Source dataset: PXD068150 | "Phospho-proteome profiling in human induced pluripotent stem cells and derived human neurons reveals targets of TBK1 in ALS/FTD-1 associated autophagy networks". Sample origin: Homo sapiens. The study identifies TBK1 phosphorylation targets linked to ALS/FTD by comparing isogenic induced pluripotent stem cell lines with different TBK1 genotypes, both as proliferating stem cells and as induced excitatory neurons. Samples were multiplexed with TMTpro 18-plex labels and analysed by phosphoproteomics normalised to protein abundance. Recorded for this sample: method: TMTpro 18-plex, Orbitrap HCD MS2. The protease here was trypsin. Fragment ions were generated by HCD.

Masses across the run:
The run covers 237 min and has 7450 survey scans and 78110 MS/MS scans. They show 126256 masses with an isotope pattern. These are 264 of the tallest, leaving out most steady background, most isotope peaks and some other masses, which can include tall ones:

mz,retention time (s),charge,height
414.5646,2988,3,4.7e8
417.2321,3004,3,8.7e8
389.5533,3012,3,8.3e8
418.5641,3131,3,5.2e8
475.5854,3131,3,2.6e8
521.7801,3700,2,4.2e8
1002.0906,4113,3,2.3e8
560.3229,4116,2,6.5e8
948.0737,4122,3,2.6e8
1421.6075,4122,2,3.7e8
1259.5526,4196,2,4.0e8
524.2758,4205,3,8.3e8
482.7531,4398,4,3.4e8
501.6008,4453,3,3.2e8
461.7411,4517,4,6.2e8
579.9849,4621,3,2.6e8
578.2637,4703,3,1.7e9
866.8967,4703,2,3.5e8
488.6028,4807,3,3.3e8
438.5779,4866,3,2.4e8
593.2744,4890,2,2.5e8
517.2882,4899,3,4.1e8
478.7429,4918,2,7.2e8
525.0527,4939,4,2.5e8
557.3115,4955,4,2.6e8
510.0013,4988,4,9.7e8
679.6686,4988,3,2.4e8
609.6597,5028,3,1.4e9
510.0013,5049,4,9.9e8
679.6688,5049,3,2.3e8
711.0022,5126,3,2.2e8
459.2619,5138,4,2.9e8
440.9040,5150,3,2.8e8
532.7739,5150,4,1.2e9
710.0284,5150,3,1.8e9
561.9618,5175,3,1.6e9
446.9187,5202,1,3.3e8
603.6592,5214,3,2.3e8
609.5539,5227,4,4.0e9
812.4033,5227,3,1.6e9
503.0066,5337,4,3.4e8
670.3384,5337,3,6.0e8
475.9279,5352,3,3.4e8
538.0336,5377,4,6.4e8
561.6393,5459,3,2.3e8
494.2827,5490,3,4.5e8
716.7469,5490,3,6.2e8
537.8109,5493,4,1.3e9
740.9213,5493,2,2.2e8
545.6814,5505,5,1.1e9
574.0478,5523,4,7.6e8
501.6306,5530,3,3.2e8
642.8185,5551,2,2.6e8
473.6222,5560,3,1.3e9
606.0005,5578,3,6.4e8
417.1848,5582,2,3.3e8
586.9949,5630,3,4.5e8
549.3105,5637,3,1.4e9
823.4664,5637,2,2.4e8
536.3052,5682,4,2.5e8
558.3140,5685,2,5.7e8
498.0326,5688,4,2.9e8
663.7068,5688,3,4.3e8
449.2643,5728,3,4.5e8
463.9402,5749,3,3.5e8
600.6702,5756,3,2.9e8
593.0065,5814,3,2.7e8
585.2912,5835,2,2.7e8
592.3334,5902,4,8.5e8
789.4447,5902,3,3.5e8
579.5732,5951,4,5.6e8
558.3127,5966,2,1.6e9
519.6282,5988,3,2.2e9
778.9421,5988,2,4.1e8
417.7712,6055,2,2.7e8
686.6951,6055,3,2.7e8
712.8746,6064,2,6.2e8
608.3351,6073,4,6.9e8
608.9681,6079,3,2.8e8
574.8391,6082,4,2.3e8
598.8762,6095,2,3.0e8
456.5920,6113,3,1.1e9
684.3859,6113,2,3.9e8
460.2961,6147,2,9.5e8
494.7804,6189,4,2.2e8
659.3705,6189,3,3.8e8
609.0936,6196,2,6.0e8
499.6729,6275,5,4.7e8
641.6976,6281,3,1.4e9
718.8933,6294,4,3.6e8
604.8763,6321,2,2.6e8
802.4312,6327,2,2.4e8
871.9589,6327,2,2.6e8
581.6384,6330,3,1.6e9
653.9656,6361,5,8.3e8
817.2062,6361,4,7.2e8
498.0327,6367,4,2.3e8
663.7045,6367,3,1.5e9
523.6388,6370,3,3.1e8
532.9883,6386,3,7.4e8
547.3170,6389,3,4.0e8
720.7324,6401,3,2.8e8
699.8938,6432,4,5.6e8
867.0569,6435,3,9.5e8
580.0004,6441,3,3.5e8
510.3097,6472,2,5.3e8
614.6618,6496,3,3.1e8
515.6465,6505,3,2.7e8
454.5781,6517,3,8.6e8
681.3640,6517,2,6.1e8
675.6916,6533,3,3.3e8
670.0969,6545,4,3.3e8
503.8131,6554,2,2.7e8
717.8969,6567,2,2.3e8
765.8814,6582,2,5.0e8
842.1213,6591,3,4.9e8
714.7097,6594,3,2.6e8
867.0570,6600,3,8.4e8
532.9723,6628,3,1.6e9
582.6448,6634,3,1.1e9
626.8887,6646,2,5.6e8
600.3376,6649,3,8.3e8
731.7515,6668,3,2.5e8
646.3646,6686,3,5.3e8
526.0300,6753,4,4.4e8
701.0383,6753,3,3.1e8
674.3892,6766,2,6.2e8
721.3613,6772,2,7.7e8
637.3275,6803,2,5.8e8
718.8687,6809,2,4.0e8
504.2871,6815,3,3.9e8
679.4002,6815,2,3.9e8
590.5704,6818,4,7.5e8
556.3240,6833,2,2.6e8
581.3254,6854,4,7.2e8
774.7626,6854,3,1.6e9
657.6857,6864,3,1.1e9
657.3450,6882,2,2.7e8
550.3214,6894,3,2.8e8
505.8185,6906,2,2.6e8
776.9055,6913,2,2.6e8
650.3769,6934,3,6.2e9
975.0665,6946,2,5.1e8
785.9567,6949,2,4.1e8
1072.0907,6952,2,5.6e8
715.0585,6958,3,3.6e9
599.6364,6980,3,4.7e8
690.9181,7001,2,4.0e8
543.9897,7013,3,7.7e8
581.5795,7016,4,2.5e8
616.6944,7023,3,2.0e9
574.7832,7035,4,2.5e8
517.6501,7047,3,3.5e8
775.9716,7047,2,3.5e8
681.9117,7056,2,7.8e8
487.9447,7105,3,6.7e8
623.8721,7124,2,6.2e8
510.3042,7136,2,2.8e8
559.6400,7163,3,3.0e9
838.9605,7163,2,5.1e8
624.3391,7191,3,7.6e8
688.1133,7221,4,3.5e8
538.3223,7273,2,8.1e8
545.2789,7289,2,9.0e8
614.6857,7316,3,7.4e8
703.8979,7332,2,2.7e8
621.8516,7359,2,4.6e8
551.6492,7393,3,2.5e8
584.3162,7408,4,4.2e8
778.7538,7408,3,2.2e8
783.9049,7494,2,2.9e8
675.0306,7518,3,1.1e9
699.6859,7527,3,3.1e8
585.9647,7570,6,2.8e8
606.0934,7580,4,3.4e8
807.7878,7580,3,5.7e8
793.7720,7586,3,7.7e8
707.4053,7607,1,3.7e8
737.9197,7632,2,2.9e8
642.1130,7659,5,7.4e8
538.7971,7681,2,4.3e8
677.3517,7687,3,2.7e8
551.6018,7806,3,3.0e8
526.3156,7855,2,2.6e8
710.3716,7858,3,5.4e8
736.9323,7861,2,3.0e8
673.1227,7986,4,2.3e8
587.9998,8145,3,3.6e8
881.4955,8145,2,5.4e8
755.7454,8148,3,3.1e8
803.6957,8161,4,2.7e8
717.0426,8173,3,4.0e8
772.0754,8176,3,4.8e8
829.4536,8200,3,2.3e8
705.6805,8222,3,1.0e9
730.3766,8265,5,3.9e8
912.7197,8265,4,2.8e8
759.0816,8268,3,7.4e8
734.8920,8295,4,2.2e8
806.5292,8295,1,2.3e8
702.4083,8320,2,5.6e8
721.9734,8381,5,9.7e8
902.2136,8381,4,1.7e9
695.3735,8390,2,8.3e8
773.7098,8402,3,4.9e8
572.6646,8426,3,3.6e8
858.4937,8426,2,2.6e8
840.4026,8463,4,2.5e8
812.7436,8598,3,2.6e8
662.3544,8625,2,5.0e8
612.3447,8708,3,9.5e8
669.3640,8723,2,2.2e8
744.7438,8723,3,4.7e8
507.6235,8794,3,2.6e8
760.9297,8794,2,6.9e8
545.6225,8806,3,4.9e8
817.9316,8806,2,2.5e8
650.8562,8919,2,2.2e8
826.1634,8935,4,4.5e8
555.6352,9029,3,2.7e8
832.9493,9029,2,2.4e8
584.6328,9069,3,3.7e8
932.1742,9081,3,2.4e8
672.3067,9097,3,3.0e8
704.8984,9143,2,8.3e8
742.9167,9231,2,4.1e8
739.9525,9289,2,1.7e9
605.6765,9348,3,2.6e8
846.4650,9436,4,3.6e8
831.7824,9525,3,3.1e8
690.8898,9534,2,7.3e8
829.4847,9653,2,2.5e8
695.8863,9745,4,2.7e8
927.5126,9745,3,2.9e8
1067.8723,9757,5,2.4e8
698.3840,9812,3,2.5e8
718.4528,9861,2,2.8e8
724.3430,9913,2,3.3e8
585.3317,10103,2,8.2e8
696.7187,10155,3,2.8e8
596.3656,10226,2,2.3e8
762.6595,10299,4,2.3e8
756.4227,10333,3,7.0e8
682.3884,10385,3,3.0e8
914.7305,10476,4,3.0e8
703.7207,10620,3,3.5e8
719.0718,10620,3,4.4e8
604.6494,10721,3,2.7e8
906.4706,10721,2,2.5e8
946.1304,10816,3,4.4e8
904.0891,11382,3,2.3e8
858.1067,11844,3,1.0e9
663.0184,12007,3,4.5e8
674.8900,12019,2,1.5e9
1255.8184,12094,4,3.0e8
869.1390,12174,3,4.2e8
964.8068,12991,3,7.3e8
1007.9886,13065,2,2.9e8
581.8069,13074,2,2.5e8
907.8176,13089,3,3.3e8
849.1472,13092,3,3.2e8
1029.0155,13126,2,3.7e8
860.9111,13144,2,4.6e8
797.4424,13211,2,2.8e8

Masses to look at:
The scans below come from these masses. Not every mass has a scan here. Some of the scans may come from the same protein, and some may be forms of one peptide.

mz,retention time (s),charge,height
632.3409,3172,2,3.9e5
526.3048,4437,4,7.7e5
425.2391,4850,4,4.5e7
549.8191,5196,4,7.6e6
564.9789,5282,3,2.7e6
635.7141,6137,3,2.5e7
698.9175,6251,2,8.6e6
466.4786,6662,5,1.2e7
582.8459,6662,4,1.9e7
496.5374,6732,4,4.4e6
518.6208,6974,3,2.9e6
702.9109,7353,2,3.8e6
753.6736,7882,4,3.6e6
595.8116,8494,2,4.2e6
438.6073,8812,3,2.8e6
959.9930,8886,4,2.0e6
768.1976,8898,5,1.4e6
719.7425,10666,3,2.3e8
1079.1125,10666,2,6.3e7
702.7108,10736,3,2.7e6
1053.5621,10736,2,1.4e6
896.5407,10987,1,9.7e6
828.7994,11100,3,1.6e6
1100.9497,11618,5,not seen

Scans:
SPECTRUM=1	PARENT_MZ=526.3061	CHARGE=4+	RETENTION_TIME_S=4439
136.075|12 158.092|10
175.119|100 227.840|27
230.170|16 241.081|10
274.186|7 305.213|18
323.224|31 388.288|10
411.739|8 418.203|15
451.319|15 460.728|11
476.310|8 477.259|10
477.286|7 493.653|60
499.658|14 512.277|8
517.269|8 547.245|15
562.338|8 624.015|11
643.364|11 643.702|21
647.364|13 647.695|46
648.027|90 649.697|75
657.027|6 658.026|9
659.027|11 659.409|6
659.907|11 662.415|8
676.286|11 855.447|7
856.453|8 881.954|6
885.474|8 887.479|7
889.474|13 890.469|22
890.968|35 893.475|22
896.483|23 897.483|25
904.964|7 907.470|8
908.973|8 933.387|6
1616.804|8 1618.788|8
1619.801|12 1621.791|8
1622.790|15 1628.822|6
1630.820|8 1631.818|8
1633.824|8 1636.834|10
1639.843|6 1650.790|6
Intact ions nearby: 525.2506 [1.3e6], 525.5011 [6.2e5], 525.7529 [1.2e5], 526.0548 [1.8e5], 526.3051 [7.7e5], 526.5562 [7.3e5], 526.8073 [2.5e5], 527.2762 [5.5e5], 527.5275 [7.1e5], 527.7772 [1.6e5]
Peak annotations: {"175.12": "y1 +R", "418.20": "y3 +QD", "547.25": "y4 +E", "676.29": "y5 +E", "933.39": "y7 +QE", "476.31": "b4^3", "562.34": "b6^3 +EE", "643.36": "b8^3 +QD", "158.09": "y1-NH3", "305.21": "intact tag", "643.70": "b8^3+i"}
Suggested sequence: [TMTpro]-K[TMTpro]K[TMTpro]QEEEQDR - high

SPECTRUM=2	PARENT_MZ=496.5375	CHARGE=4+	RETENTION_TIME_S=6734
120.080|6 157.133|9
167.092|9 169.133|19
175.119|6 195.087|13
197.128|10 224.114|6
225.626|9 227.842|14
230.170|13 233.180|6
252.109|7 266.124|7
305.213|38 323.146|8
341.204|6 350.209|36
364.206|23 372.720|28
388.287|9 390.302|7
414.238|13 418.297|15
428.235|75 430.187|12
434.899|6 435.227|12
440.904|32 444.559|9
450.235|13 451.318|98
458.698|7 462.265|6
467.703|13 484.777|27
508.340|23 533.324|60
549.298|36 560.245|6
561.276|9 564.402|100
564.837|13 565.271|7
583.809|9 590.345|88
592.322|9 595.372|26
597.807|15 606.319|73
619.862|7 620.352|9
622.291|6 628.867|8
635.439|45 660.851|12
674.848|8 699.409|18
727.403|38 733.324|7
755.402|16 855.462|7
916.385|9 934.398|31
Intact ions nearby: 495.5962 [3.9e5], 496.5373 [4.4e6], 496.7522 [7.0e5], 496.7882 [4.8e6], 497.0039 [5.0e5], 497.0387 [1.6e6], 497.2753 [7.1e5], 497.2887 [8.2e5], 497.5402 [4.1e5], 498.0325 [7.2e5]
Peak annotations: {"451.32": "y1 +K[TMTpro]", "564.40": "y2 +L", "635.44": "y3 +A", "564.84": "y7^2", "628.87": "y8^2 +Q", "418.30": "b1 +[TMTpro]-L", "533.32": "b2 +N[Deamidated]", "590.35": "b3 +G", "727.40": "b4 +H", "364.21": "b4^2", "855.46": "b5 +Q", "428.24": "b5^2", "484.78": "b6^2 +L", "549.30": "b7^2 +E", "606.32": "b8^2 +N", "674.85": "b9^2 +H", "450.24": "b9^3", "619.86": "y8-H2O^2", "620.35": "y8-NH3^2", "597.81": "b8-NH3^2", "390.30": "a1", "699.41": "a4", "167.09": "internal-GH-CO", "195.09": "internal-GH", "224.11": "internal-NH-CO", "252.11": "internal-NH", "266.12": "internal-HQ", "323.15": "internal-GHQ", "305.21": "intact tag"}
Suggested sequence: [TMTpro]-LN[Deamidated]GHQLENHALK[TMTpro] - high

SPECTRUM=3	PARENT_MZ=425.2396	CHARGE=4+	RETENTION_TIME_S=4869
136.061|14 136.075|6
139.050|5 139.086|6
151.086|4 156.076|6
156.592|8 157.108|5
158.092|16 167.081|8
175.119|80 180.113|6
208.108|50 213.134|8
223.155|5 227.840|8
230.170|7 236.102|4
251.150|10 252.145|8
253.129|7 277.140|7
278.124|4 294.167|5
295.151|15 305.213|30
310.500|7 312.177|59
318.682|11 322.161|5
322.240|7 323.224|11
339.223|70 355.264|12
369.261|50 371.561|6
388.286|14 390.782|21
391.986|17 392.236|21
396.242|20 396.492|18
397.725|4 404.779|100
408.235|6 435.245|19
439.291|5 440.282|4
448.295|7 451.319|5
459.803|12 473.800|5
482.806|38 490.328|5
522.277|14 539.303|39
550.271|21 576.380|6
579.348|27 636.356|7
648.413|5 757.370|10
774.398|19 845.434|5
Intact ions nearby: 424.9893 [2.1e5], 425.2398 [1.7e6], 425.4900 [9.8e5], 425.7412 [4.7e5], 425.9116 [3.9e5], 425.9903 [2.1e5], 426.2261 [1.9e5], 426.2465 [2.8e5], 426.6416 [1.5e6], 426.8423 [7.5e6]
Peak annotations: {"175.12": "y1 +R", "312.18": "y2 +H", "156.59": "y2^2", "213.13": "y3^2 +L", "539.30": "y4 +N", "636.36": "y5 +P", "318.68": "y5^2", "369.26": "b1^2 +[TMTpro]-K[TMTpro]", "404.78": "b2^2 +A", "448.30": "b3^2 +S", "157.11": "y1-H2O", "158.09": "y1-NH3", "294.17": "y2-H2O", "295.15": "y2-NH3", "408.24": "y3-NH3", "522.28": "y4-NH3", "439.29": "b3-H2O^2", "482.81": "b4-H3PO4^2", "223.16": "internal-LH-CO", "251.15": "internal-LH", "305.21": "intact tag"}
Suggested sequence: [TMTpro]-K[TMTpro]ASS[Phospho]PNLHR - medium; alternatively [TMTpro]-K[TMTpro]AS[Phospho]SPNLHR - very low
These differ only in where the modification sits.

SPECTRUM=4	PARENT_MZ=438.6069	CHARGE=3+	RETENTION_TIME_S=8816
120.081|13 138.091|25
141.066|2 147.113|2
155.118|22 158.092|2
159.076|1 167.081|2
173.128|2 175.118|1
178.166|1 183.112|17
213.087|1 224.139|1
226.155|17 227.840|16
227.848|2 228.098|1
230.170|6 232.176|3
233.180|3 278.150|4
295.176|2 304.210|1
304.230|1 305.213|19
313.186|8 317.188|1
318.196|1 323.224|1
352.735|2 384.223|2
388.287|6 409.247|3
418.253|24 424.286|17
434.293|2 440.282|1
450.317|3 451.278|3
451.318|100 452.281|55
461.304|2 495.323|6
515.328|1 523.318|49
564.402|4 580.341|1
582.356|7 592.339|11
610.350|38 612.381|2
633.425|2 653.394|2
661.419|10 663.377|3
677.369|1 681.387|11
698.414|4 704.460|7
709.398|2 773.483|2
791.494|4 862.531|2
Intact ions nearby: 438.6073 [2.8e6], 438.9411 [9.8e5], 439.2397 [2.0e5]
Peak annotations: {"451.32": "y1 +K[TMTpro]", "564.40": "y2 +I", "633.43": "y3 +S[Dehydrated]", "704.46": "y4 +A", "352.74": "y4^2", "791.49": "y5 +S", "862.53": "y6 +A", "452.28": "b1 +[TMTpro]-F", "523.32": "b2 +A", "610.35": "b3 +S", "681.39": "b4 +A", "434.29": "y1-NH3", "773.48": "y5-H2O", "592.34": "b3-H2O", "663.38": "b4-H2O", "424.29": "a1", "495.32": "a2", "582.36": "a3", "653.39": "a4", "141.07": "internal-AS[Dehydrated]", "155.12": "internal-S[Dehydrated]I-CO", "159.08": "internal-AS", "183.11": "internal-S[Dehydrated]I", "228.10": "internal-SAS[Dehydrated]", "120.08": "F immonium", "305.21": "intact tag"}
Suggested sequence: [TMTpro]-FASAS[Dehydrated]IK[TMTpro] - medium; alternatively [TMTpro]-FASAS[Dehydrated]LK[TMTpro] - very low
The I/L forms fit the peaks equally well.

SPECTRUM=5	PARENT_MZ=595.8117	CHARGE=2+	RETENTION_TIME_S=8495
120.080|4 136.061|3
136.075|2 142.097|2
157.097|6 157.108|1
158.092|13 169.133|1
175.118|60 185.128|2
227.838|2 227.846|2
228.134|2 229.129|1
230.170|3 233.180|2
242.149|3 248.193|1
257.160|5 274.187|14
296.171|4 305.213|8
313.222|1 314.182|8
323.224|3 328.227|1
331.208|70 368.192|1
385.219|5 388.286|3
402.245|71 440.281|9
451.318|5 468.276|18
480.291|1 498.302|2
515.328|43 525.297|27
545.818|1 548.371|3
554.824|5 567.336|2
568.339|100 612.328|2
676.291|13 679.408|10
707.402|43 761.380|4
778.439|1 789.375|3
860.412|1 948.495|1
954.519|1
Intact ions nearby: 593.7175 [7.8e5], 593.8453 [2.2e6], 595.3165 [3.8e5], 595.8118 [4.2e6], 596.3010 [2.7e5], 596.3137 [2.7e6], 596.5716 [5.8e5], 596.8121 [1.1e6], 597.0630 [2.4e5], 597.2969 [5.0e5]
Peak annotations: {"175.12": "y1 +R", "274.19": "y2 +V", "331.21": "y3 +G", "402.25": "y4 +A", "515.33": "y5 +L", "468.28": "b1 +[TMTpro]-Y", "525.30": "b2 +G", "676.29": "b3 +C[Trioxidation]", "789.38": "b4 +L", "860.41": "b5 +A", "157.11": "y1-H2O", "158.09": "y1-NH3", "257.16": "y2-NH3", "314.18": "y3-NH3", "385.22": "y4-NH3", "498.30": "y5-NH3", "440.28": "a1", "761.38": "a4", "157.10": "internal-GV", "185.13": "internal-LA", "228.13": "internal-AGV", "242.15": "internal-LAG", "136.08": "Y immonium", "305.21": "intact tag"}
Suggested sequence: [TMTpro]-YGC[Trioxidation]LAGVR - fairly high

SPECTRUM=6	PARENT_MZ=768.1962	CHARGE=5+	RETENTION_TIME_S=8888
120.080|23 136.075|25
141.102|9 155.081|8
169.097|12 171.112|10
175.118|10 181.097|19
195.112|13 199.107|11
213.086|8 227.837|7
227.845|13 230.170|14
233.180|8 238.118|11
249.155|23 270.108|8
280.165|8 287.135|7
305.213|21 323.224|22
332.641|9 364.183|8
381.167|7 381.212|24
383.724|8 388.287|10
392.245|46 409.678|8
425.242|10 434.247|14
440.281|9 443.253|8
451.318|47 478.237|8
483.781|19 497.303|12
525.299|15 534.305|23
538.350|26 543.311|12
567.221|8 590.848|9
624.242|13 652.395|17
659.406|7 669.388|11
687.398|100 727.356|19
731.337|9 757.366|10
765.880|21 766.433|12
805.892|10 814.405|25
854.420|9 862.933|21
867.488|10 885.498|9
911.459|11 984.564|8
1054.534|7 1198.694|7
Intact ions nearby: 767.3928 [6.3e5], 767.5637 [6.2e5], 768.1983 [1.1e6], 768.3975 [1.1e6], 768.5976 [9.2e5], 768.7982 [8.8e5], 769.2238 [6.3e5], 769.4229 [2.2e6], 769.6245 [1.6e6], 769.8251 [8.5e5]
Peak annotations: {"451.32": "y1 +K[TMTpro]", "538.35": "y2 +S", "652.40": "y3 +N", "766.43": "y4 +N", "383.72": "y4^2", "765.88": "y11^2", "814.41": "y12^2 +P", "862.93": "y13^2 +P", "911.46": "y14^2 +P", "392.25": "b1 +[TMTpro]-S", "687.40": "b4 +PPT", "885.50": "b6 +PT", "984.56": "b7 +V", "1198.69": "b9 +TL", "757.37": "y11-NH3^2", "805.89": "y12-NH3^2", "854.42": "y13-NH3^2", "669.39": "b4-H2O", "867.49": "b6-H2O", "659.41": "a4", "155.08": "internal-GP", "171.11": "internal-LG", "181.10": "internal-PT-H2O", "195.11": "internal-PP", "199.11": "internal-PT", "213.09": "internal-PD", "270.11": "internal-GPD", "567.22": "internal-PDC[Carbamidomethyl]PP", "305.21": "intact tag"}
Suggested sequence: [TMTpro]-SPPTPTVTLGPDC[Carbamidomethyl]PPPPPPPPPNNNNNNNSK[TMTpro] - fairly high

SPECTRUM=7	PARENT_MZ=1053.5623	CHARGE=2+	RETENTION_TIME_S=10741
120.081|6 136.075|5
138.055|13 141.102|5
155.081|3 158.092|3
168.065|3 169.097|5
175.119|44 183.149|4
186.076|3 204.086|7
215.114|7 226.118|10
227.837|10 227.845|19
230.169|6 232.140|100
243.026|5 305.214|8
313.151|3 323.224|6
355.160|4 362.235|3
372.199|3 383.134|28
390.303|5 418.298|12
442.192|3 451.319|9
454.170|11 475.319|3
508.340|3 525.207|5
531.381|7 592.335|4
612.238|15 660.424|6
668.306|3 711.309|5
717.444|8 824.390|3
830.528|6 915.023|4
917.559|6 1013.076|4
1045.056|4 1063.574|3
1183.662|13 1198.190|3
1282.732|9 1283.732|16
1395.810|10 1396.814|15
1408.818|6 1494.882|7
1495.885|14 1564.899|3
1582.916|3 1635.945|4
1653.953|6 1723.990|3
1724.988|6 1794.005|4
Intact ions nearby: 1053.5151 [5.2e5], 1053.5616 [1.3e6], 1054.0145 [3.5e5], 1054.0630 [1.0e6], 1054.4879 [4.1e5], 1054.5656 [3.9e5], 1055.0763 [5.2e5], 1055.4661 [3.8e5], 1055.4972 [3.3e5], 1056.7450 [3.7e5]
Peak annotations: {"175.12": "y1 +R", "232.14": "y2 +G", "383.13": "y3 +C[Trioxidation]", "454.17": "y4 +A", "525.21": "y5 +A", "612.24": "y6 +S", "711.31": "y7 +V", "824.39": "y8 +I", "418.30": "b1 +[TMTpro]-L", "531.38": "b2 +I", "660.42": "b3 +E", "717.44": "b4 +G", "830.53": "b5 +L", "917.56": "b6 +S", "1183.66": "b8 +HE", "592.34": "b8^2", "1282.73": "b9 +V", "1395.81": "b10 +I", "1494.88": "b11 +V", "1723.99": "b14 +SAA", "158.09": "y1-NH3", "215.11": "y2-NH3", "390.30": "a1", "1045.06": "precursor-NH3^2", "305.21": "intact tag", "1396.81": "b10+i", "1724.99": "b14+i"}
Suggested sequence: [TMTpro]-LIEGLSHEVIVSAAC[Trioxidation]GR - fairly high

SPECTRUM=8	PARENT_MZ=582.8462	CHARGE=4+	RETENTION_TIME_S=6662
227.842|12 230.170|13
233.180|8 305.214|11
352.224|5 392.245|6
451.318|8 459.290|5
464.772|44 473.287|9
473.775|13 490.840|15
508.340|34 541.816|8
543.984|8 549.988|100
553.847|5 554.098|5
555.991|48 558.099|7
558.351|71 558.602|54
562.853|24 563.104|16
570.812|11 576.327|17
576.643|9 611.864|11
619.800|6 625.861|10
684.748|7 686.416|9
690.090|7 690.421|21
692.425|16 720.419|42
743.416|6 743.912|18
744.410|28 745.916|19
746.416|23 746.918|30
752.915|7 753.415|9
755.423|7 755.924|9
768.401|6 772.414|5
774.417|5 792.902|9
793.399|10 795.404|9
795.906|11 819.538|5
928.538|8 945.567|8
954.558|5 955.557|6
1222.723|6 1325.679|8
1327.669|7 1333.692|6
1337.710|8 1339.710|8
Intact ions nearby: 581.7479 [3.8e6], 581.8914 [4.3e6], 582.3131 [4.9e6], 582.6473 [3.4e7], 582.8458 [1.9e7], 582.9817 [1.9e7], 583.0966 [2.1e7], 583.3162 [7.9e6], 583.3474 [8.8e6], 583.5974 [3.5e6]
Peak annotations: {"451.32": "y1 +K[TMTpro]", "490.84": "y3^2 +PK[TMTpro]", "352.22": "b3^2 +[TMTpro]-RLE", "945.57": "b5 +IE", "473.29": "b5^2", "541.82": "b6^2 +H", "686.42": "b3-NH3", "928.54": "b5-NH3", "464.77": "b5-NH3^2", "576.33": "b7-H3PO4^2", "625.86": "b8-H3PO4^2", "558.35": "precursor-H3PO4^4", "305.21": "intact tag", "558.60": "precursor-H3PO4^4+i"}
Suggested sequence: [TMTpro]-RLEIEHS[Phospho]VPK[TMTpro]K[TMTpro] - high

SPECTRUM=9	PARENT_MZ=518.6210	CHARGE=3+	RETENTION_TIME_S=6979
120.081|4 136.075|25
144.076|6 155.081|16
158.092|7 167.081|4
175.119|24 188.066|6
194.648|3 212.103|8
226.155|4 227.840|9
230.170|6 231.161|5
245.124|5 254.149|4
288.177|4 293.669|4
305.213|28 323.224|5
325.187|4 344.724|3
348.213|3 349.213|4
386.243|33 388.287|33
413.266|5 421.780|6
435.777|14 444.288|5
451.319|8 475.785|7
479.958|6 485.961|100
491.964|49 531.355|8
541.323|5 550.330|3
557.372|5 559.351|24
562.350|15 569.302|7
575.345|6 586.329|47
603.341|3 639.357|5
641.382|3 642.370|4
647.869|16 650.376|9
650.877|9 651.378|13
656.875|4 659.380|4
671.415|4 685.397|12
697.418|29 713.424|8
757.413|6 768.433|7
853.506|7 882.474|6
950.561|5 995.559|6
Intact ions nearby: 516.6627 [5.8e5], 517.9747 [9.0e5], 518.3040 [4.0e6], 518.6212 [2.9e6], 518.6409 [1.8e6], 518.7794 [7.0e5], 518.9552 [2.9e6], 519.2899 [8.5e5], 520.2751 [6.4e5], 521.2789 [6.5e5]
Peak annotations: {"175.12": "y1 +R", "586.33": "y5", "293.67": "y5^2", "685.40": "y6 +V", "231.16": "b1^2 +[TMTpro]-R", "344.72": "b3^2 +LN", "158.09": "y1-NH3", "245.12": "y2-NH3", "569.30": "y5-NH3", "768.43": "y7-H3PO4", "882.47": "y8-H3PO4", "995.56": "y9-H3PO4", "557.37": "b2-NH3", "671.42": "b3-NH3", "386.24": "b4-H3PO4^2", "435.78": "b5-H3PO4^2", "541.32": "b7-H3PO4^2", "641.38": "b9-H3PO4^2", "485.96": "precursor-H3PO4^3", "212.10": "internal-PN", "325.19": "internal-PNL", "305.21": "intact tag"}
Suggested sequence: [TMTpro]-RLNT[Phospho]VPNLSR - high

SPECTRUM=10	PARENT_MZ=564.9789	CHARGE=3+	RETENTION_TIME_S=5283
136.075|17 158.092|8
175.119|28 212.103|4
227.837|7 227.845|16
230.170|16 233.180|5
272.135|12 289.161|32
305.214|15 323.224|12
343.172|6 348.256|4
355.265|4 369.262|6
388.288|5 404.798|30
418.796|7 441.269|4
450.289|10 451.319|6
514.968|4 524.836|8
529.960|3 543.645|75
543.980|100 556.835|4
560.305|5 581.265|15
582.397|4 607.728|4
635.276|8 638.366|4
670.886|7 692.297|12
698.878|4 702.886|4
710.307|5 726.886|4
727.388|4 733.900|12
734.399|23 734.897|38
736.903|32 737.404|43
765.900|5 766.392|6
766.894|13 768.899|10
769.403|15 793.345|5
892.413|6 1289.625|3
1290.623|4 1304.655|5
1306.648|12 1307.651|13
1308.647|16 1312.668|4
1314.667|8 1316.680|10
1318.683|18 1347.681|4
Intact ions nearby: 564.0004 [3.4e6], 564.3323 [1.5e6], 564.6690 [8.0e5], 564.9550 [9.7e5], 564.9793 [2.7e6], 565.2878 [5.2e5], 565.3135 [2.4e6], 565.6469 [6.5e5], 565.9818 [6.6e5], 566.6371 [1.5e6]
Peak annotations: {"175.12": "y1 +R", "289.16": "y2 +N", "581.27": "y4 +YE", "710.31": "y5 +E", "369.26": "b1^2 +[TMTpro]-K[TMTpro]", "418.80": "b2^2 +V", "556.84": "b4^2 +M[Oxidation]E", "638.37": "b5^2 +Y", "702.89": "b6^2 +E", "158.09": "y1-NH3", "272.14": "y2-NH3", "692.30": "y5-H2O", "793.35": "y6-CH4SO", "892.41": "y7-CH4SO", "543.65": "precursor-CH4SO^3", "136.08": "Y immonium", "305.21": "intact tag", "543.98": "precursor-CH4SO^3+i"}
Suggested sequence: [TMTpro]-K[TMTpro]VM[Oxidation]EYENR - high

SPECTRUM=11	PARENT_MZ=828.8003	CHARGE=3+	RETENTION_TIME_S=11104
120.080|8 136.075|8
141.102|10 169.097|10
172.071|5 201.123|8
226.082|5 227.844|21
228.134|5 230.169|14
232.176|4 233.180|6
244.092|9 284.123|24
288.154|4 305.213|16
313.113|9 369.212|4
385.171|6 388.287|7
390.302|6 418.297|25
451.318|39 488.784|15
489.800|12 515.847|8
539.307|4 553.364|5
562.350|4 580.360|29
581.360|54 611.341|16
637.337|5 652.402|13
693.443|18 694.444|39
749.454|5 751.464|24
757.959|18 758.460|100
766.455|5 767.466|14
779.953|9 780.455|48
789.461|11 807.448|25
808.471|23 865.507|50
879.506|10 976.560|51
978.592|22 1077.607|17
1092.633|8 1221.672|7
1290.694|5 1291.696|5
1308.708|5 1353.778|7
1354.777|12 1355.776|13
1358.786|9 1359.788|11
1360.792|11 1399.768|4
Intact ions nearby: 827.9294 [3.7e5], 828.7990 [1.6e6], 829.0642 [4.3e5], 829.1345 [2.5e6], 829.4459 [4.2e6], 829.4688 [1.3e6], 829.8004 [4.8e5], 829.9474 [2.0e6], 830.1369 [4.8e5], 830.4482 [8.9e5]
Peak annotations: {"451.32": "y1 +K[TMTpro]", "580.36": "y2 +E", "693.44": "y3 +L", "808.47": "y4 +D", "879.51": "y5 +A", "976.56": "y6 +P", "488.78": "y6^2", "1077.61": "y7 +T", "539.31": "y7^2", "418.30": "b1 +[TMTpro]-L", "581.36": "b2 +Y", "694.44": "b3 +I", "751.46": "b4 +G", "865.51": "b5 +N", "978.59": "b6 +L", "1092.63": "b7 +N", "1221.67": "b8 +E", "1308.71": "b9 +S", "562.35": "y2-H2O", "1290.69": "b9-H2O", "390.30": "a1", "553.36": "a2", "141.10": "internal-PA-CO", "169.10": "internal-PA", "172.07": "internal-GN", "201.12": "internal-VT", "226.08": "internal-NE-H2O", "228.13": "internal-NL", "244.09": "internal-NE", "284.12": "internal-PAD", "288.15": "internal-SVT", "369.21": "internal-VTPA", "385.17": "internal-TPAD", "136.08": "Y immonium", "305.21": "intact tag", "1291.70": "b9-H2O+i"}
Suggested sequence: [TMTpro]-LYIGNLNESVTPADLEK[TMTpro] - high

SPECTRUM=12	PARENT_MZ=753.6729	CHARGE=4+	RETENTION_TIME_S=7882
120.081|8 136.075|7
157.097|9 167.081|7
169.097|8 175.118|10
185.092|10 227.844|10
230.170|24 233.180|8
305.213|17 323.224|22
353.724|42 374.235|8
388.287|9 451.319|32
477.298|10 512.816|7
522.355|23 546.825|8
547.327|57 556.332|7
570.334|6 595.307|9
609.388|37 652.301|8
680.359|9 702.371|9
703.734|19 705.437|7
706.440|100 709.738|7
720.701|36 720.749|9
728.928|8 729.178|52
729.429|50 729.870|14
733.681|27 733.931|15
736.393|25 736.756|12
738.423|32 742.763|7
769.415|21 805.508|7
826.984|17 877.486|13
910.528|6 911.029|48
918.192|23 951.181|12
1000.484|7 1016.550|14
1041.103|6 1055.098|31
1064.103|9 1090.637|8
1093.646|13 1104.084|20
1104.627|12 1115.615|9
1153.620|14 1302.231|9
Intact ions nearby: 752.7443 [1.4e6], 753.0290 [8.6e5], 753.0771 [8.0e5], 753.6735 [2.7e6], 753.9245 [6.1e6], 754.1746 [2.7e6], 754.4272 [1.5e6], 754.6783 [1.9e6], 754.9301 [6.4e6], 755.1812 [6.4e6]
Peak annotations: {"451.32": "y1 +K[TMTpro]", "522.36": "y2 +A", "609.39": "y3 +S", "706.44": "y4 +P", "353.72": "y4^2", "805.51": "y5 +V", "826.98": "y13^2", "911.03": "y15^2 +PA", "477.30": "b3^2 +[TMTpro]-K[TMTpro]SE", "512.82": "b4^2 +A", "680.36": "b7^2 +S[Phospho]PA", "1104.08": "b15^2", "736.39": "b15^3", "1153.62": "b16^2 +V", "769.42": "b16^3", "1093.65": "b5-H3PO4", "547.33": "b5-H3PO4^2", "1055.10": "b15-H3PO4^2", "1104.63": "b16-H3PO4^2", "729.18": "precursor-H3PO4^4", "157.10": "internal-PS-CO", "167.08": "internal-PS-H2O", "169.10": "internal-PA", "185.09": "internal-PS", "595.31": "internal-PPASLE", "305.21": "intact tag", "729.43": "precursor-H3PO4^4+i"}
Suggested sequence: [TMTpro]-K[TMTpro]SEAS[Phospho]PAPRPPASLEVPSAK[TMTpro] - fairly high

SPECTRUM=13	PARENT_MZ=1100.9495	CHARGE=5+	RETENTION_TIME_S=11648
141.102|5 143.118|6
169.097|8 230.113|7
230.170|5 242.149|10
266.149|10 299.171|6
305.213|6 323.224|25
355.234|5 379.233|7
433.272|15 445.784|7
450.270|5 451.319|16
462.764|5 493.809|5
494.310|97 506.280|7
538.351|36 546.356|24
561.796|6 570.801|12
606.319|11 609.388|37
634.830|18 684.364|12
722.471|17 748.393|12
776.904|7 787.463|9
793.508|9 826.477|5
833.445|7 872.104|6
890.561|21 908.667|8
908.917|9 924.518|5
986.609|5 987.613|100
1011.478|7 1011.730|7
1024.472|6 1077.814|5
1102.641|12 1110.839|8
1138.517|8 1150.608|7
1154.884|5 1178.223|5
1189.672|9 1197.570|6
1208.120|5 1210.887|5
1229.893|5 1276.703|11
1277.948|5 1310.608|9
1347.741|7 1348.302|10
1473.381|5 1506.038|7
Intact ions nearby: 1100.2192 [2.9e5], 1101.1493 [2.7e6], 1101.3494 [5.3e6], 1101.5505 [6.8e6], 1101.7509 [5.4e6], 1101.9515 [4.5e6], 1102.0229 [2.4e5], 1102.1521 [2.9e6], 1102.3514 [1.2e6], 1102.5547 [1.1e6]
Peak annotations: no ion series assigned
Suggested sequence: no confident match

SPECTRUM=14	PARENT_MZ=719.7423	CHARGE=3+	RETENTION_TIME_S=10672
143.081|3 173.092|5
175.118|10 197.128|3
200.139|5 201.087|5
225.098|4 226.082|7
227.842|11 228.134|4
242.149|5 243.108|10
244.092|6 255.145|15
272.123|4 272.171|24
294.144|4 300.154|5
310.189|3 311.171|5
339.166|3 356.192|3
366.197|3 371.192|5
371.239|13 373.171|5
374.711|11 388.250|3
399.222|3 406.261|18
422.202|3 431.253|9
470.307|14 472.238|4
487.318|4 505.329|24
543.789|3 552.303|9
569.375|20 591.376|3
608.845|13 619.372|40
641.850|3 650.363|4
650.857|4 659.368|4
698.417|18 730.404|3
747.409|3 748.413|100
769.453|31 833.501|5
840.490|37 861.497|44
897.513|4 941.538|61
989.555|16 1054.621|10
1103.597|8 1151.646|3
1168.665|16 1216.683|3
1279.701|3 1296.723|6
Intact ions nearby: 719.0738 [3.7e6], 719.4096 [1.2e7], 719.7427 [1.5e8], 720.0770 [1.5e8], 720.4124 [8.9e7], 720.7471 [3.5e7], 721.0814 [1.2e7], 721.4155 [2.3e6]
Peak annotations: {"175.12": "y1 +R", "272.17": "y2 +P", "371.24": "y3 +V", "470.31": "y4 +V", "569.38": "y5 +V", "698.42": "y6 +E", "769.45": "y7 +A", "840.49": "y8 +A", "941.54": "y9 +T", "1054.62": "y10 +L", "1168.67": "y11 +N", "1296.72": "y12 +Q", "406.26": "b1 +[TMTpro]-T", "505.33": "b2 +V", "619.37": "b3 +N", "748.41": "b4 +E", "861.50": "b5 +L", "989.56": "b6 +Q", "1103.60": "b7 +N", "1216.68": "b8 +L", "255.15": "y2-NH3", "1151.65": "y11-NH3", "1279.70": "y12-NH3", "487.32": "b2-H2O", "730.40": "b4-H2O", "591.38": "a3", "833.50": "a5", "143.08": "internal-AA", "173.09": "internal-TA", "197.13": "internal-VP", "200.14": "internal-NL-CO", "201.09": "internal-AE", "226.08": "internal-NE-H2O", "228.13": "internal-NL", "242.15": "internal-LQ", "243.11": "internal-QN", "244.09": "internal-NE", "272.12": "internal-AAE", "300.15": "internal-AEV", "356.19": "internal-LQN", "371.19": "internal-ELQ", "373.17": "internal-TAAE", "399.22": "internal-AEVV"}
Suggested sequence: [TMTpro]-TVNELQNLTAAEVVVPR - high

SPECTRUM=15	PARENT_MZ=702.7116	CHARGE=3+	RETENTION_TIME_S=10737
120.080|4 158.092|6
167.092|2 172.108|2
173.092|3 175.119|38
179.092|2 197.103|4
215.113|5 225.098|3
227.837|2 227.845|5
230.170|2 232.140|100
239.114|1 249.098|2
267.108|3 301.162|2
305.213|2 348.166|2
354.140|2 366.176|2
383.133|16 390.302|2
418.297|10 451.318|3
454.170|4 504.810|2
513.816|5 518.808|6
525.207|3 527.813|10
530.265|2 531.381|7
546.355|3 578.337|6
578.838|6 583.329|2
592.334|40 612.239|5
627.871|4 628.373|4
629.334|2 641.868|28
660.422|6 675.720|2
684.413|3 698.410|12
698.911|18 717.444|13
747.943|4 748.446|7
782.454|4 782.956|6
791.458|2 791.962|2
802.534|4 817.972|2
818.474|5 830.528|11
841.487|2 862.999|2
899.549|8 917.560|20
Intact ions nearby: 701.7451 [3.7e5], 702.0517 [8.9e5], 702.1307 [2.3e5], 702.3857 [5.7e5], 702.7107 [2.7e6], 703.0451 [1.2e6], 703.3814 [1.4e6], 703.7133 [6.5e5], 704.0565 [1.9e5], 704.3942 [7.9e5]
Same neutral mass as scan 7, in a different charge state and at about the same time. The peaks in common include scan 7's b6, b8^2, y1, y2, y3, y4, y5 and y6.
Peak annotations: {"175.12": "y1 +R", "232.14": "y2 +G", "383.13": "y3 +C[Trioxidation]", "454.17": "y4 +A", "525.21": "y5 +A", "612.24": "y6 +S", "418.30": "b1 +[TMTpro]-L", "531.38": "b2 +I", "660.42": "b3 +E", "717.44": "b4 +G", "830.53": "b5 +L", "917.56": "b6 +S", "527.81": "b7^2 +H", "592.33": "b8^2 +E", "641.87": "b9^2 +V", "698.41": "b10^2 +I", "747.94": "b11^2 +V", "791.46": "b12^2 +S", "158.09": "y1-NH3", "215.11": "y2-NH3", "899.55": "b6-H2O", "518.81": "b7-H2O^2", "583.33": "b8-H2O^2", "782.45": "b12-H2O^2", "817.97": "b13-H2O^2", "390.30": "a1", "802.53": "a5", "197.10": "internal-SH-CO", "225.10": "internal-SH", "239.11": "internal-HE-CO", "249.10": "internal-HE-H2O", "267.11": "internal-HE", "348.17": "internal-HEV-H2O", "354.14": "internal-SHE", "366.18": "internal-HEV", "305.21": "intact tag", "698.91": "b10^2+i", "748.45": "b11^2+i", "782.96": "b12-H2O^2+i", "791.96": "b12^2+i"}
Suggested sequence: [TMTpro]-LIEGLSHEVIVSAAC[Trioxidation]GR - fairly high

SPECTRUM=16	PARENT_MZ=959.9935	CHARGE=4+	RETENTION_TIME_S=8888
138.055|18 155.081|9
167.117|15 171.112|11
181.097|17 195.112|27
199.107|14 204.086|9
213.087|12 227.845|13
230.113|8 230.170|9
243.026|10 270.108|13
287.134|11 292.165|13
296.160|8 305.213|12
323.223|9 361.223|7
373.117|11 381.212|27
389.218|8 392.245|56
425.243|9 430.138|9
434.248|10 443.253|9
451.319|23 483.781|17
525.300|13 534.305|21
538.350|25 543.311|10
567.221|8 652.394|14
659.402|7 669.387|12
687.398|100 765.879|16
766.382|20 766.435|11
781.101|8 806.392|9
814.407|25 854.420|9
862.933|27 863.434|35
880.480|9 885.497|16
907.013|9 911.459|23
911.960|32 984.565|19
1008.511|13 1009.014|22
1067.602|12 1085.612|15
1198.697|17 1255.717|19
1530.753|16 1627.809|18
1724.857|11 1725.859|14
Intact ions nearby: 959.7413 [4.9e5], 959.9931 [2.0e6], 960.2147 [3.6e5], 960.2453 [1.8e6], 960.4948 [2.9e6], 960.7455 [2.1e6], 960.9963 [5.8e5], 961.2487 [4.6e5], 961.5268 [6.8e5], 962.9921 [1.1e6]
Same neutral mass as scan 6, at another charge and at about the same time. Shared peaks include scan 6's y1, y2, y3, y4, y11^2, y12^2, y13^2 and y14^2.
Peak annotations: {"451.32": "y1 +K[TMTpro]", "538.35": "y2 +S", "652.39": "y3 +N", "766.44": "y4 +N", "880.48": "y5 +N", "1530.75": "y11", "765.88": "y11^2", "814.41": "y12^2 +P", "862.93": "y13^2 +P", "911.46": "y14^2 +P", "1008.51": "y16^2 +PP", "392.25": "b1 +[TMTpro]-S", "687.40": "b4 +PPT", "885.50": "b6 +PT", "984.57": "b7 +V", "1085.61": "b8 +T", "1198.70": "b9 +L", "1255.72": "b10 +G", "854.42": "y13-NH3^2", "669.39": "b4-H2O", "1067.60": "b8-H2O", "659.40": "a4", "155.08": "internal-GP", "167.12": "internal-PP-CO", "171.11": "internal-LG", "181.10": "internal-PT-H2O", "195.11": "internal-PP", "199.11": "internal-PT", "213.09": "internal-PD", "270.11": "internal-GPD", "292.17": "internal-PPP", "296.16": "internal-PPT", "373.12": "internal-PDC[Carbamidomethyl]", "389.22": "internal-PPPP", "430.14": "internal-GPDC[Carbamidomethyl]", "567.22": "internal-PDC[Carbamidomethyl]PP", "305.21": "intact tag", "766.38": "y11^2+i", "863.43": "y13^2+i", "911.96": "y14^2+i", "1009.01": "y16^2+i"}
Suggested sequence: [TMTpro]-SPPTPTVTLGPDC[Carbamidomethyl]PPPPPPPPPNNNNNNNSK[TMTpro] - high

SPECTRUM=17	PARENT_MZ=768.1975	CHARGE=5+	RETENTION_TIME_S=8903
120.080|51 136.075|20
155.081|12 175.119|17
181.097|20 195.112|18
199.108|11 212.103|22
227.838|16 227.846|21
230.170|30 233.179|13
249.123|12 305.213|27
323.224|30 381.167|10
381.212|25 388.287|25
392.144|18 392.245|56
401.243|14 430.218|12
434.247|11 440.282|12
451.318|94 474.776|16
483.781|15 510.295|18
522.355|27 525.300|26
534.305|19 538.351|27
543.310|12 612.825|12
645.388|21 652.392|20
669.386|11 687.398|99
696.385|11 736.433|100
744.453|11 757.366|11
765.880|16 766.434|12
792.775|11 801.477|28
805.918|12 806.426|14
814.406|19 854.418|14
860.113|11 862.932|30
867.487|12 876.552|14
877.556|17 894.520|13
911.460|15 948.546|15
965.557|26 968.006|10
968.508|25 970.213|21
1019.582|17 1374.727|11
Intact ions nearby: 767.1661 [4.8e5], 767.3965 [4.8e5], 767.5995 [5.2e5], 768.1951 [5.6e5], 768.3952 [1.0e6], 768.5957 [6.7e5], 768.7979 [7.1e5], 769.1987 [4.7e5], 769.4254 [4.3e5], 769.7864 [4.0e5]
Same neutral mass as scan 16, in a different charge state and at about the same time. The peaks in common include scan 16's y1, y2, y3, y4, y11^2, y12^2, y13^2 and y14^2.
Peak annotations: {"451.32": "y1 +K[TMTpro]", "538.35": "y2 +S", "652.39": "y3 +N", "766.43": "y4 +N", "765.88": "y11^2", "814.41": "y12^2 +P", "862.93": "y13^2 +P", "911.46": "y14^2 +P", "392.25": "b1 +[TMTpro]-S", "687.40": "b4 +PPT", "757.37": "y11-NH3^2", "854.42": "y13-NH3^2", "669.39": "b4-H2O", "867.49": "b6-H2O", "305.21": "intact tag"}
Suggested sequence: [TMTpro]-SPPTPTVTLGPDC[Carbamidomethyl]PPPPPPPPPNNNNNNNSK[TMTpro] - fairly high

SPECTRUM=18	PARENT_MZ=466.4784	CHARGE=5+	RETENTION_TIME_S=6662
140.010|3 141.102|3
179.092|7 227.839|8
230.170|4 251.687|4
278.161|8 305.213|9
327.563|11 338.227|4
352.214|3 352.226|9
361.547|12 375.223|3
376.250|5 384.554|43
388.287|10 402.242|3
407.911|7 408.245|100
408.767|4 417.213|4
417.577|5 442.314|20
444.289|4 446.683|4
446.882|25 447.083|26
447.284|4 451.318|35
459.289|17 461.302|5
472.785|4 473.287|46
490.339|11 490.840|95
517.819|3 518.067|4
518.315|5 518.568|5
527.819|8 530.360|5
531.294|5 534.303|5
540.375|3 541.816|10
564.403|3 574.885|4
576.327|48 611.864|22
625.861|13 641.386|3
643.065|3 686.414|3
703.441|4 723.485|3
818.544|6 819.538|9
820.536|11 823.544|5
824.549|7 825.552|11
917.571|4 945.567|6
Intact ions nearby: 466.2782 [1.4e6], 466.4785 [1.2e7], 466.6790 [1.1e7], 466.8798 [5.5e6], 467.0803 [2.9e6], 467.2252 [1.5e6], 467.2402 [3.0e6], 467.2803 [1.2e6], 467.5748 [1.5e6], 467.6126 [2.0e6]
Same neutral mass as scan 8, at another charge and at about the same time. Recurring here: scan 8's b3^2, b5, b5^2, b6^2, y1 and y3^2.
Peak annotations: {"451.32": "y1 +K[TMTpro]", "442.31": "y2^2 +K[TMTpro]", "490.84": "y3^2 +P", "327.56": "y3^3", "540.38": "y4^2 +V", "703.44": "b3 +[TMTpro]-RLE", "352.23": "b3^2", "408.77": "b4^2 +I", "945.57": "b5 +E", "473.29": "b5^2", "541.82": "b6^2 +H", "361.55": "b6^3", "417.21": "b7^3 +S[Phospho]", "574.89": "y5-H3PO4^2", "686.41": "b3-NH3", "576.33": "b7-H3PO4^2", "625.86": "b8-H3PO4^2", "917.57": "a5", "446.88": "precursor-H3PO4^5", "530.36": "internal-PK[TMTpro]", "305.21": "intact tag", "447.08": "precursor-H3PO4^5+i", "447.28": "precursor-H3PO4^5+2i"}
Suggested sequence: [TMTpro]-RLEIEHS[Phospho]VPK[TMTpro]K[TMTpro] - high

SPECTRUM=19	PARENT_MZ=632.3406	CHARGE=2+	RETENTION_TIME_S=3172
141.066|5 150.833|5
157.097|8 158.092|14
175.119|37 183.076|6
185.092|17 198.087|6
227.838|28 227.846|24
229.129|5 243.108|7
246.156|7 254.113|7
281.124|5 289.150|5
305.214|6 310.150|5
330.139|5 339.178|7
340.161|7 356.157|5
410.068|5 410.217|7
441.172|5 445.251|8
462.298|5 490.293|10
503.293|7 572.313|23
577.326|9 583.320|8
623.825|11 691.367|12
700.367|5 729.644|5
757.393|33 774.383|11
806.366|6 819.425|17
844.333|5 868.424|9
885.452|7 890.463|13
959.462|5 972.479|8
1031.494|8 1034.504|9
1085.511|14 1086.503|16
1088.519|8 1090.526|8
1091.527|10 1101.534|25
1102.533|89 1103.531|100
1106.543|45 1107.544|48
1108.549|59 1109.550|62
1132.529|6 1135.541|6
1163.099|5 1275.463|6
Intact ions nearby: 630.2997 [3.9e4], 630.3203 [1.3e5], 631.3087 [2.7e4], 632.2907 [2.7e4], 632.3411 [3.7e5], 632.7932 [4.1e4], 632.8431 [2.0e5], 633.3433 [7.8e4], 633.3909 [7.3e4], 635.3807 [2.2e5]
Peak annotations: {"175.12": "y1 +R", "246.16": "y2 +A", "445.25": "y4 +AQ", "774.38": "y7 +SNQ", "490.29": "b2 +[TMTpro]-GQ", "577.33": "b3 +S", "691.37": "b4 +N", "819.43": "b5 +Q", "890.46": "b6 +A", "158.09": "y1-NH3", "229.13": "y2-NH3", "462.30": "a2", "623.83": "precursor-NH3^2", "305.21": "intact tag"}
Suggested sequence: [TMTpro]-GQSNQAQAR - high

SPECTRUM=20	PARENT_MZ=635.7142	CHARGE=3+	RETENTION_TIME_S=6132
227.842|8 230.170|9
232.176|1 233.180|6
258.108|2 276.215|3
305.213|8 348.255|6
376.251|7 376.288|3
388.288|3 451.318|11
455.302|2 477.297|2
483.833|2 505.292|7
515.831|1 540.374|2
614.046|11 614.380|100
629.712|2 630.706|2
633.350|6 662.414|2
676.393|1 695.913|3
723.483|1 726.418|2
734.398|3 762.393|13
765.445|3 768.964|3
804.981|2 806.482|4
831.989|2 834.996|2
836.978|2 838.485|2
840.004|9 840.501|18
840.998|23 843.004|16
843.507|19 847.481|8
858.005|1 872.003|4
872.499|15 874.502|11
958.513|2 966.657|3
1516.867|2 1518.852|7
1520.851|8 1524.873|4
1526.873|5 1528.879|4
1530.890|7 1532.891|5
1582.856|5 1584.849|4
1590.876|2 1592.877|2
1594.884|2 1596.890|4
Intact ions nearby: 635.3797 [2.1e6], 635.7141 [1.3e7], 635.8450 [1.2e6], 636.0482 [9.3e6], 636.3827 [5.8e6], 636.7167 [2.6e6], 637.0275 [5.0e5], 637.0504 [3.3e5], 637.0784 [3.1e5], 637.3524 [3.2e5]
Peak annotations: {"451.32": "y1 +K[TMTpro]", "515.83": "y3^2 +M[Oxidation]K[TMTpro]", "765.45": "y7^2", "376.25": "b1 +[TMTpro]-A", "505.29": "b2 +E", "633.35": "b3 +Q", "762.39": "b4 +E", "966.66": "y3-CH4SO", "483.83": "y3-CH4SO^2", "958.51": "b6-CH4SO", "348.26": "a1", "477.30": "a2", "734.40": "a4", "614.38": "precursor-CH4SO^3", "629.71": "precursor-H2O^3", "305.21": "intact tag"}
Suggested sequence: [TMTpro]-AEQEIM[Oxidation]K[TMTpro]K[TMTpro] - fairly high

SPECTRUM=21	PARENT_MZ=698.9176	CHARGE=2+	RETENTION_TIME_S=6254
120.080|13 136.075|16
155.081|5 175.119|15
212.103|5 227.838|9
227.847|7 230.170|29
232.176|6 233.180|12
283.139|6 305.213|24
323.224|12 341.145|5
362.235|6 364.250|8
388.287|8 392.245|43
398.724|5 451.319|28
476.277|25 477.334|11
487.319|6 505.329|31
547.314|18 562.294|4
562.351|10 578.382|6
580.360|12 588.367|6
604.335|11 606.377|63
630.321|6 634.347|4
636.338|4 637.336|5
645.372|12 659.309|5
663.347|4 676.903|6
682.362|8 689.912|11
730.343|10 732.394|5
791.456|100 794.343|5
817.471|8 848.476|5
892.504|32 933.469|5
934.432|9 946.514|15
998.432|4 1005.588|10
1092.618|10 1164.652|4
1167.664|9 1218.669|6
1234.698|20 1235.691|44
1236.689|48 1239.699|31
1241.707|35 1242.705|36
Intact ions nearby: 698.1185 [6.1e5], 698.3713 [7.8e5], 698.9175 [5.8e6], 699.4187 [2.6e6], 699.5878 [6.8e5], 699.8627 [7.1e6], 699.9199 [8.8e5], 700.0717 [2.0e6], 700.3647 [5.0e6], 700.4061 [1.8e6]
Peak annotations: {"451.32": "y1 +K[TMTpro]", "580.36": "y2 +E", "791.46": "y4 +PN", "892.50": "y5 +T", "1005.59": "y6 +I", "392.25": "b1 +[TMTpro]-S", "505.33": "b2 +I", "606.38": "b3 +T", "817.47": "b5 +PN", "946.51": "b6 +E", "562.35": "y2-H2O", "487.32": "b2-H2O", "588.37": "b3-H2O", "364.25": "a1", "477.33": "a2", "578.38": "a3", "689.91": "precursor-H2O^2", "212.10": "internal-PN", "341.15": "internal-PNE", "305.21": "intact tag"}
Suggested sequence: [TMTpro]-SITPNEK[TMTpro] - high

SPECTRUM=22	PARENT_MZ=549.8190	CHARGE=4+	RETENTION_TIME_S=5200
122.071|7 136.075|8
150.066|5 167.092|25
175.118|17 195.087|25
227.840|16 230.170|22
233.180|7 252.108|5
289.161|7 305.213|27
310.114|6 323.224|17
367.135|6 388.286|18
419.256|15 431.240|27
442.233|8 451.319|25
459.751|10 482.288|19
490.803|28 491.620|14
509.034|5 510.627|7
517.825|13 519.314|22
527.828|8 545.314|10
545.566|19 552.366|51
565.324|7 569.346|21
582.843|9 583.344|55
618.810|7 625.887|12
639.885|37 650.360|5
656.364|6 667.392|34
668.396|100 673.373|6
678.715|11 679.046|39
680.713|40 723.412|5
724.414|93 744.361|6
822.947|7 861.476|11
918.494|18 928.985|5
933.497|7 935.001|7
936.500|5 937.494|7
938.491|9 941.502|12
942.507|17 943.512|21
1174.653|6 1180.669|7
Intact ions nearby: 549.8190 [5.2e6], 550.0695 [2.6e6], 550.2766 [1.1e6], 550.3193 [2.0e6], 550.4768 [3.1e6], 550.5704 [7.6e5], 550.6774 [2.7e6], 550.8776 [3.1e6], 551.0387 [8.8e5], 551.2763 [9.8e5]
Peak annotations: {"451.32": "y1 +K[TMTpro]", "552.37": "y2 +T", "667.39": "y3 +D", "724.41": "y4 +G", "861.48": "y5 +H", "431.24": "y5^2", "918.49": "y6 +G", "459.75": "y6^2", "419.26": "b1 +[TMTpro]-N", "490.80": "b3^2 +EK[TMTpro]", "519.31": "b4^2 +G", "583.34": "b5^2 +Q", "639.89": "b6^2 +L", "668.40": "b7^2 +G", "491.62": "b8^3 +H", "510.63": "b9^3 +G", "822.95": "b10^2 +D", "650.36": "y3-NH3", "482.29": "b3-NH3^2", "545.31": "precursor-H2O^4", "545.57": "precursor-NH3^4", "167.09": "internal-GH-CO", "195.09": "internal-GH", "252.11": "internal-GHG", "310.11": "internal-HGD", "367.14": "internal-GHGD", "305.21": "intact tag"}
Suggested sequence: [TMTpro]-NEK[TMTpro]GQLGHGDTK[TMTpro] - high

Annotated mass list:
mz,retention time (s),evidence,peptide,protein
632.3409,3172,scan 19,[TMTpro]-GQSNQAQAR,IGF2BP1
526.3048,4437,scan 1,[TMTpro]-K[TMTpro]K[TMTpro]QEEEQDR,NEK3
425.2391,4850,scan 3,[TMTpro]-K[TMTpro]ASS[Phospho]PNLHR (site uncertain),NEK3 (or a close relative)
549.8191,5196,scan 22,[TMTpro]-NEK[TMTpro]GQLGHGDTK[TMTpro],RCC2
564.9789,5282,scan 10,[TMTpro]-K[TMTpro]VM[Oxidation]EYENR,MICU1
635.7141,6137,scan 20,[TMTpro]-AEQEIM[Oxidation]K[TMTpro]K[TMTpro],IGF2BP1
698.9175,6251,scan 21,[TMTpro]-SITPNEK[TMTpro],MICU1
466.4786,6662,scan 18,[TMTpro]-RLEIEHS[Phospho]VPK[TMTpro]K[TMTpro],IGF2BP1
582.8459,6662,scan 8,[TMTpro]-RLEIEHS[Phospho]VPK[TMTpro]K[TMTpro],IGF2BP1
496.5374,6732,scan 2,[TMTpro]-LN[Deamidated]GHQLENHALK[TMTpro],IGF2BP1
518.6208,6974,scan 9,[TMTpro]-RLNT[Phospho]VPNLSR,FAM193B
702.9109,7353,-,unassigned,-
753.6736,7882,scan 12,[TMTpro]-K[TMTpro]SEAS[Phospho]PAPRPPASLEVPSAK[TMTpro],FAM193B
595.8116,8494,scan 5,[TMTpro]-YGC[Trioxidation]LAGVR,RCC2
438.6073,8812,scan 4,[TMTpro]-FASAS[Dehydrated]IK[TMTpro] (I or L uncertain),IGF2BP1 (or a close relative)
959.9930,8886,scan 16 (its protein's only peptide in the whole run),[TMTpro]-SPPTPTVTLGPDC[Carbamidomethyl]PPPPPPPPPNNNNNNNSK[TMTpro],PEG10 (rests on one peptide)
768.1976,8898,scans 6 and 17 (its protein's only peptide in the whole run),[TMTpro]-SPPTPTVTLGPDC[Carbamidomethyl]PPPPPPPPPNNNNNNNSK[TMTpro],PEG10 (rests on one peptide)
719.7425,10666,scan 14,[TMTpro]-TVNELQNLTAAEVVVPR,IGF2BP1
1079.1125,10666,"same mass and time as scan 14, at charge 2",[TMTpro]-TVNELQNLTAAEVVVPR,IGF2BP1
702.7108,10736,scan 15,[TMTpro]-LIEGLSHEVIVSAAC[Trioxidation]GR,RCC2
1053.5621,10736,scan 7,[TMTpro]-LIEGLSHEVIVSAAC[Trioxidation]GR,RCC2
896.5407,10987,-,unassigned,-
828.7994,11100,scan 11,[TMTpro]-LYIGNLNESVTPADLEK[TMTpro],IGF2BP1
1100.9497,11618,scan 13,unassigned,-

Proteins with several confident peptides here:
- Scans 1 and 3: 2 peptides of Isoform 2 of Serine/threonine-protein kinase Nek3 (NEK3, P51956-2). These scans cover residues 291-299 and 335-343 of its 489 residues. 1 of the peptides could also come from a close relative.
- Scans 2, 4, 8, 11, 14, 18, 19 and 20: 7 peptides of Insulin-like growth factor 2 mRNA-binding protein 1 (IGF2BP1, Q9NZI8). These scans cover residues 4-20, 67-77, 139-150, 339-346, 434-440, 509-525 and 567-575 of its 577 residues. 1 of the peptides could also come from a close relative.
- Scans 5, 7, 15 and 22: 3 peptides of Protein RCC2 (RCC2, Q9P258). These scans cover residues 142-149, 177-188 and 195-211 of its 522 residues.
- Scans 9 and 12: 2 peptides of Protein FAM193B (FAM193B, Q96PV7). These scans cover residues 666-675 and 726-745 of its 902 residues.
- Scans 10 and 21: 2 peptides of Calcium uptake protein 1, mitochondrial (MICU1, Q9BPX6). These scans cover residues 110-117 and 155-161 of its 476 residues.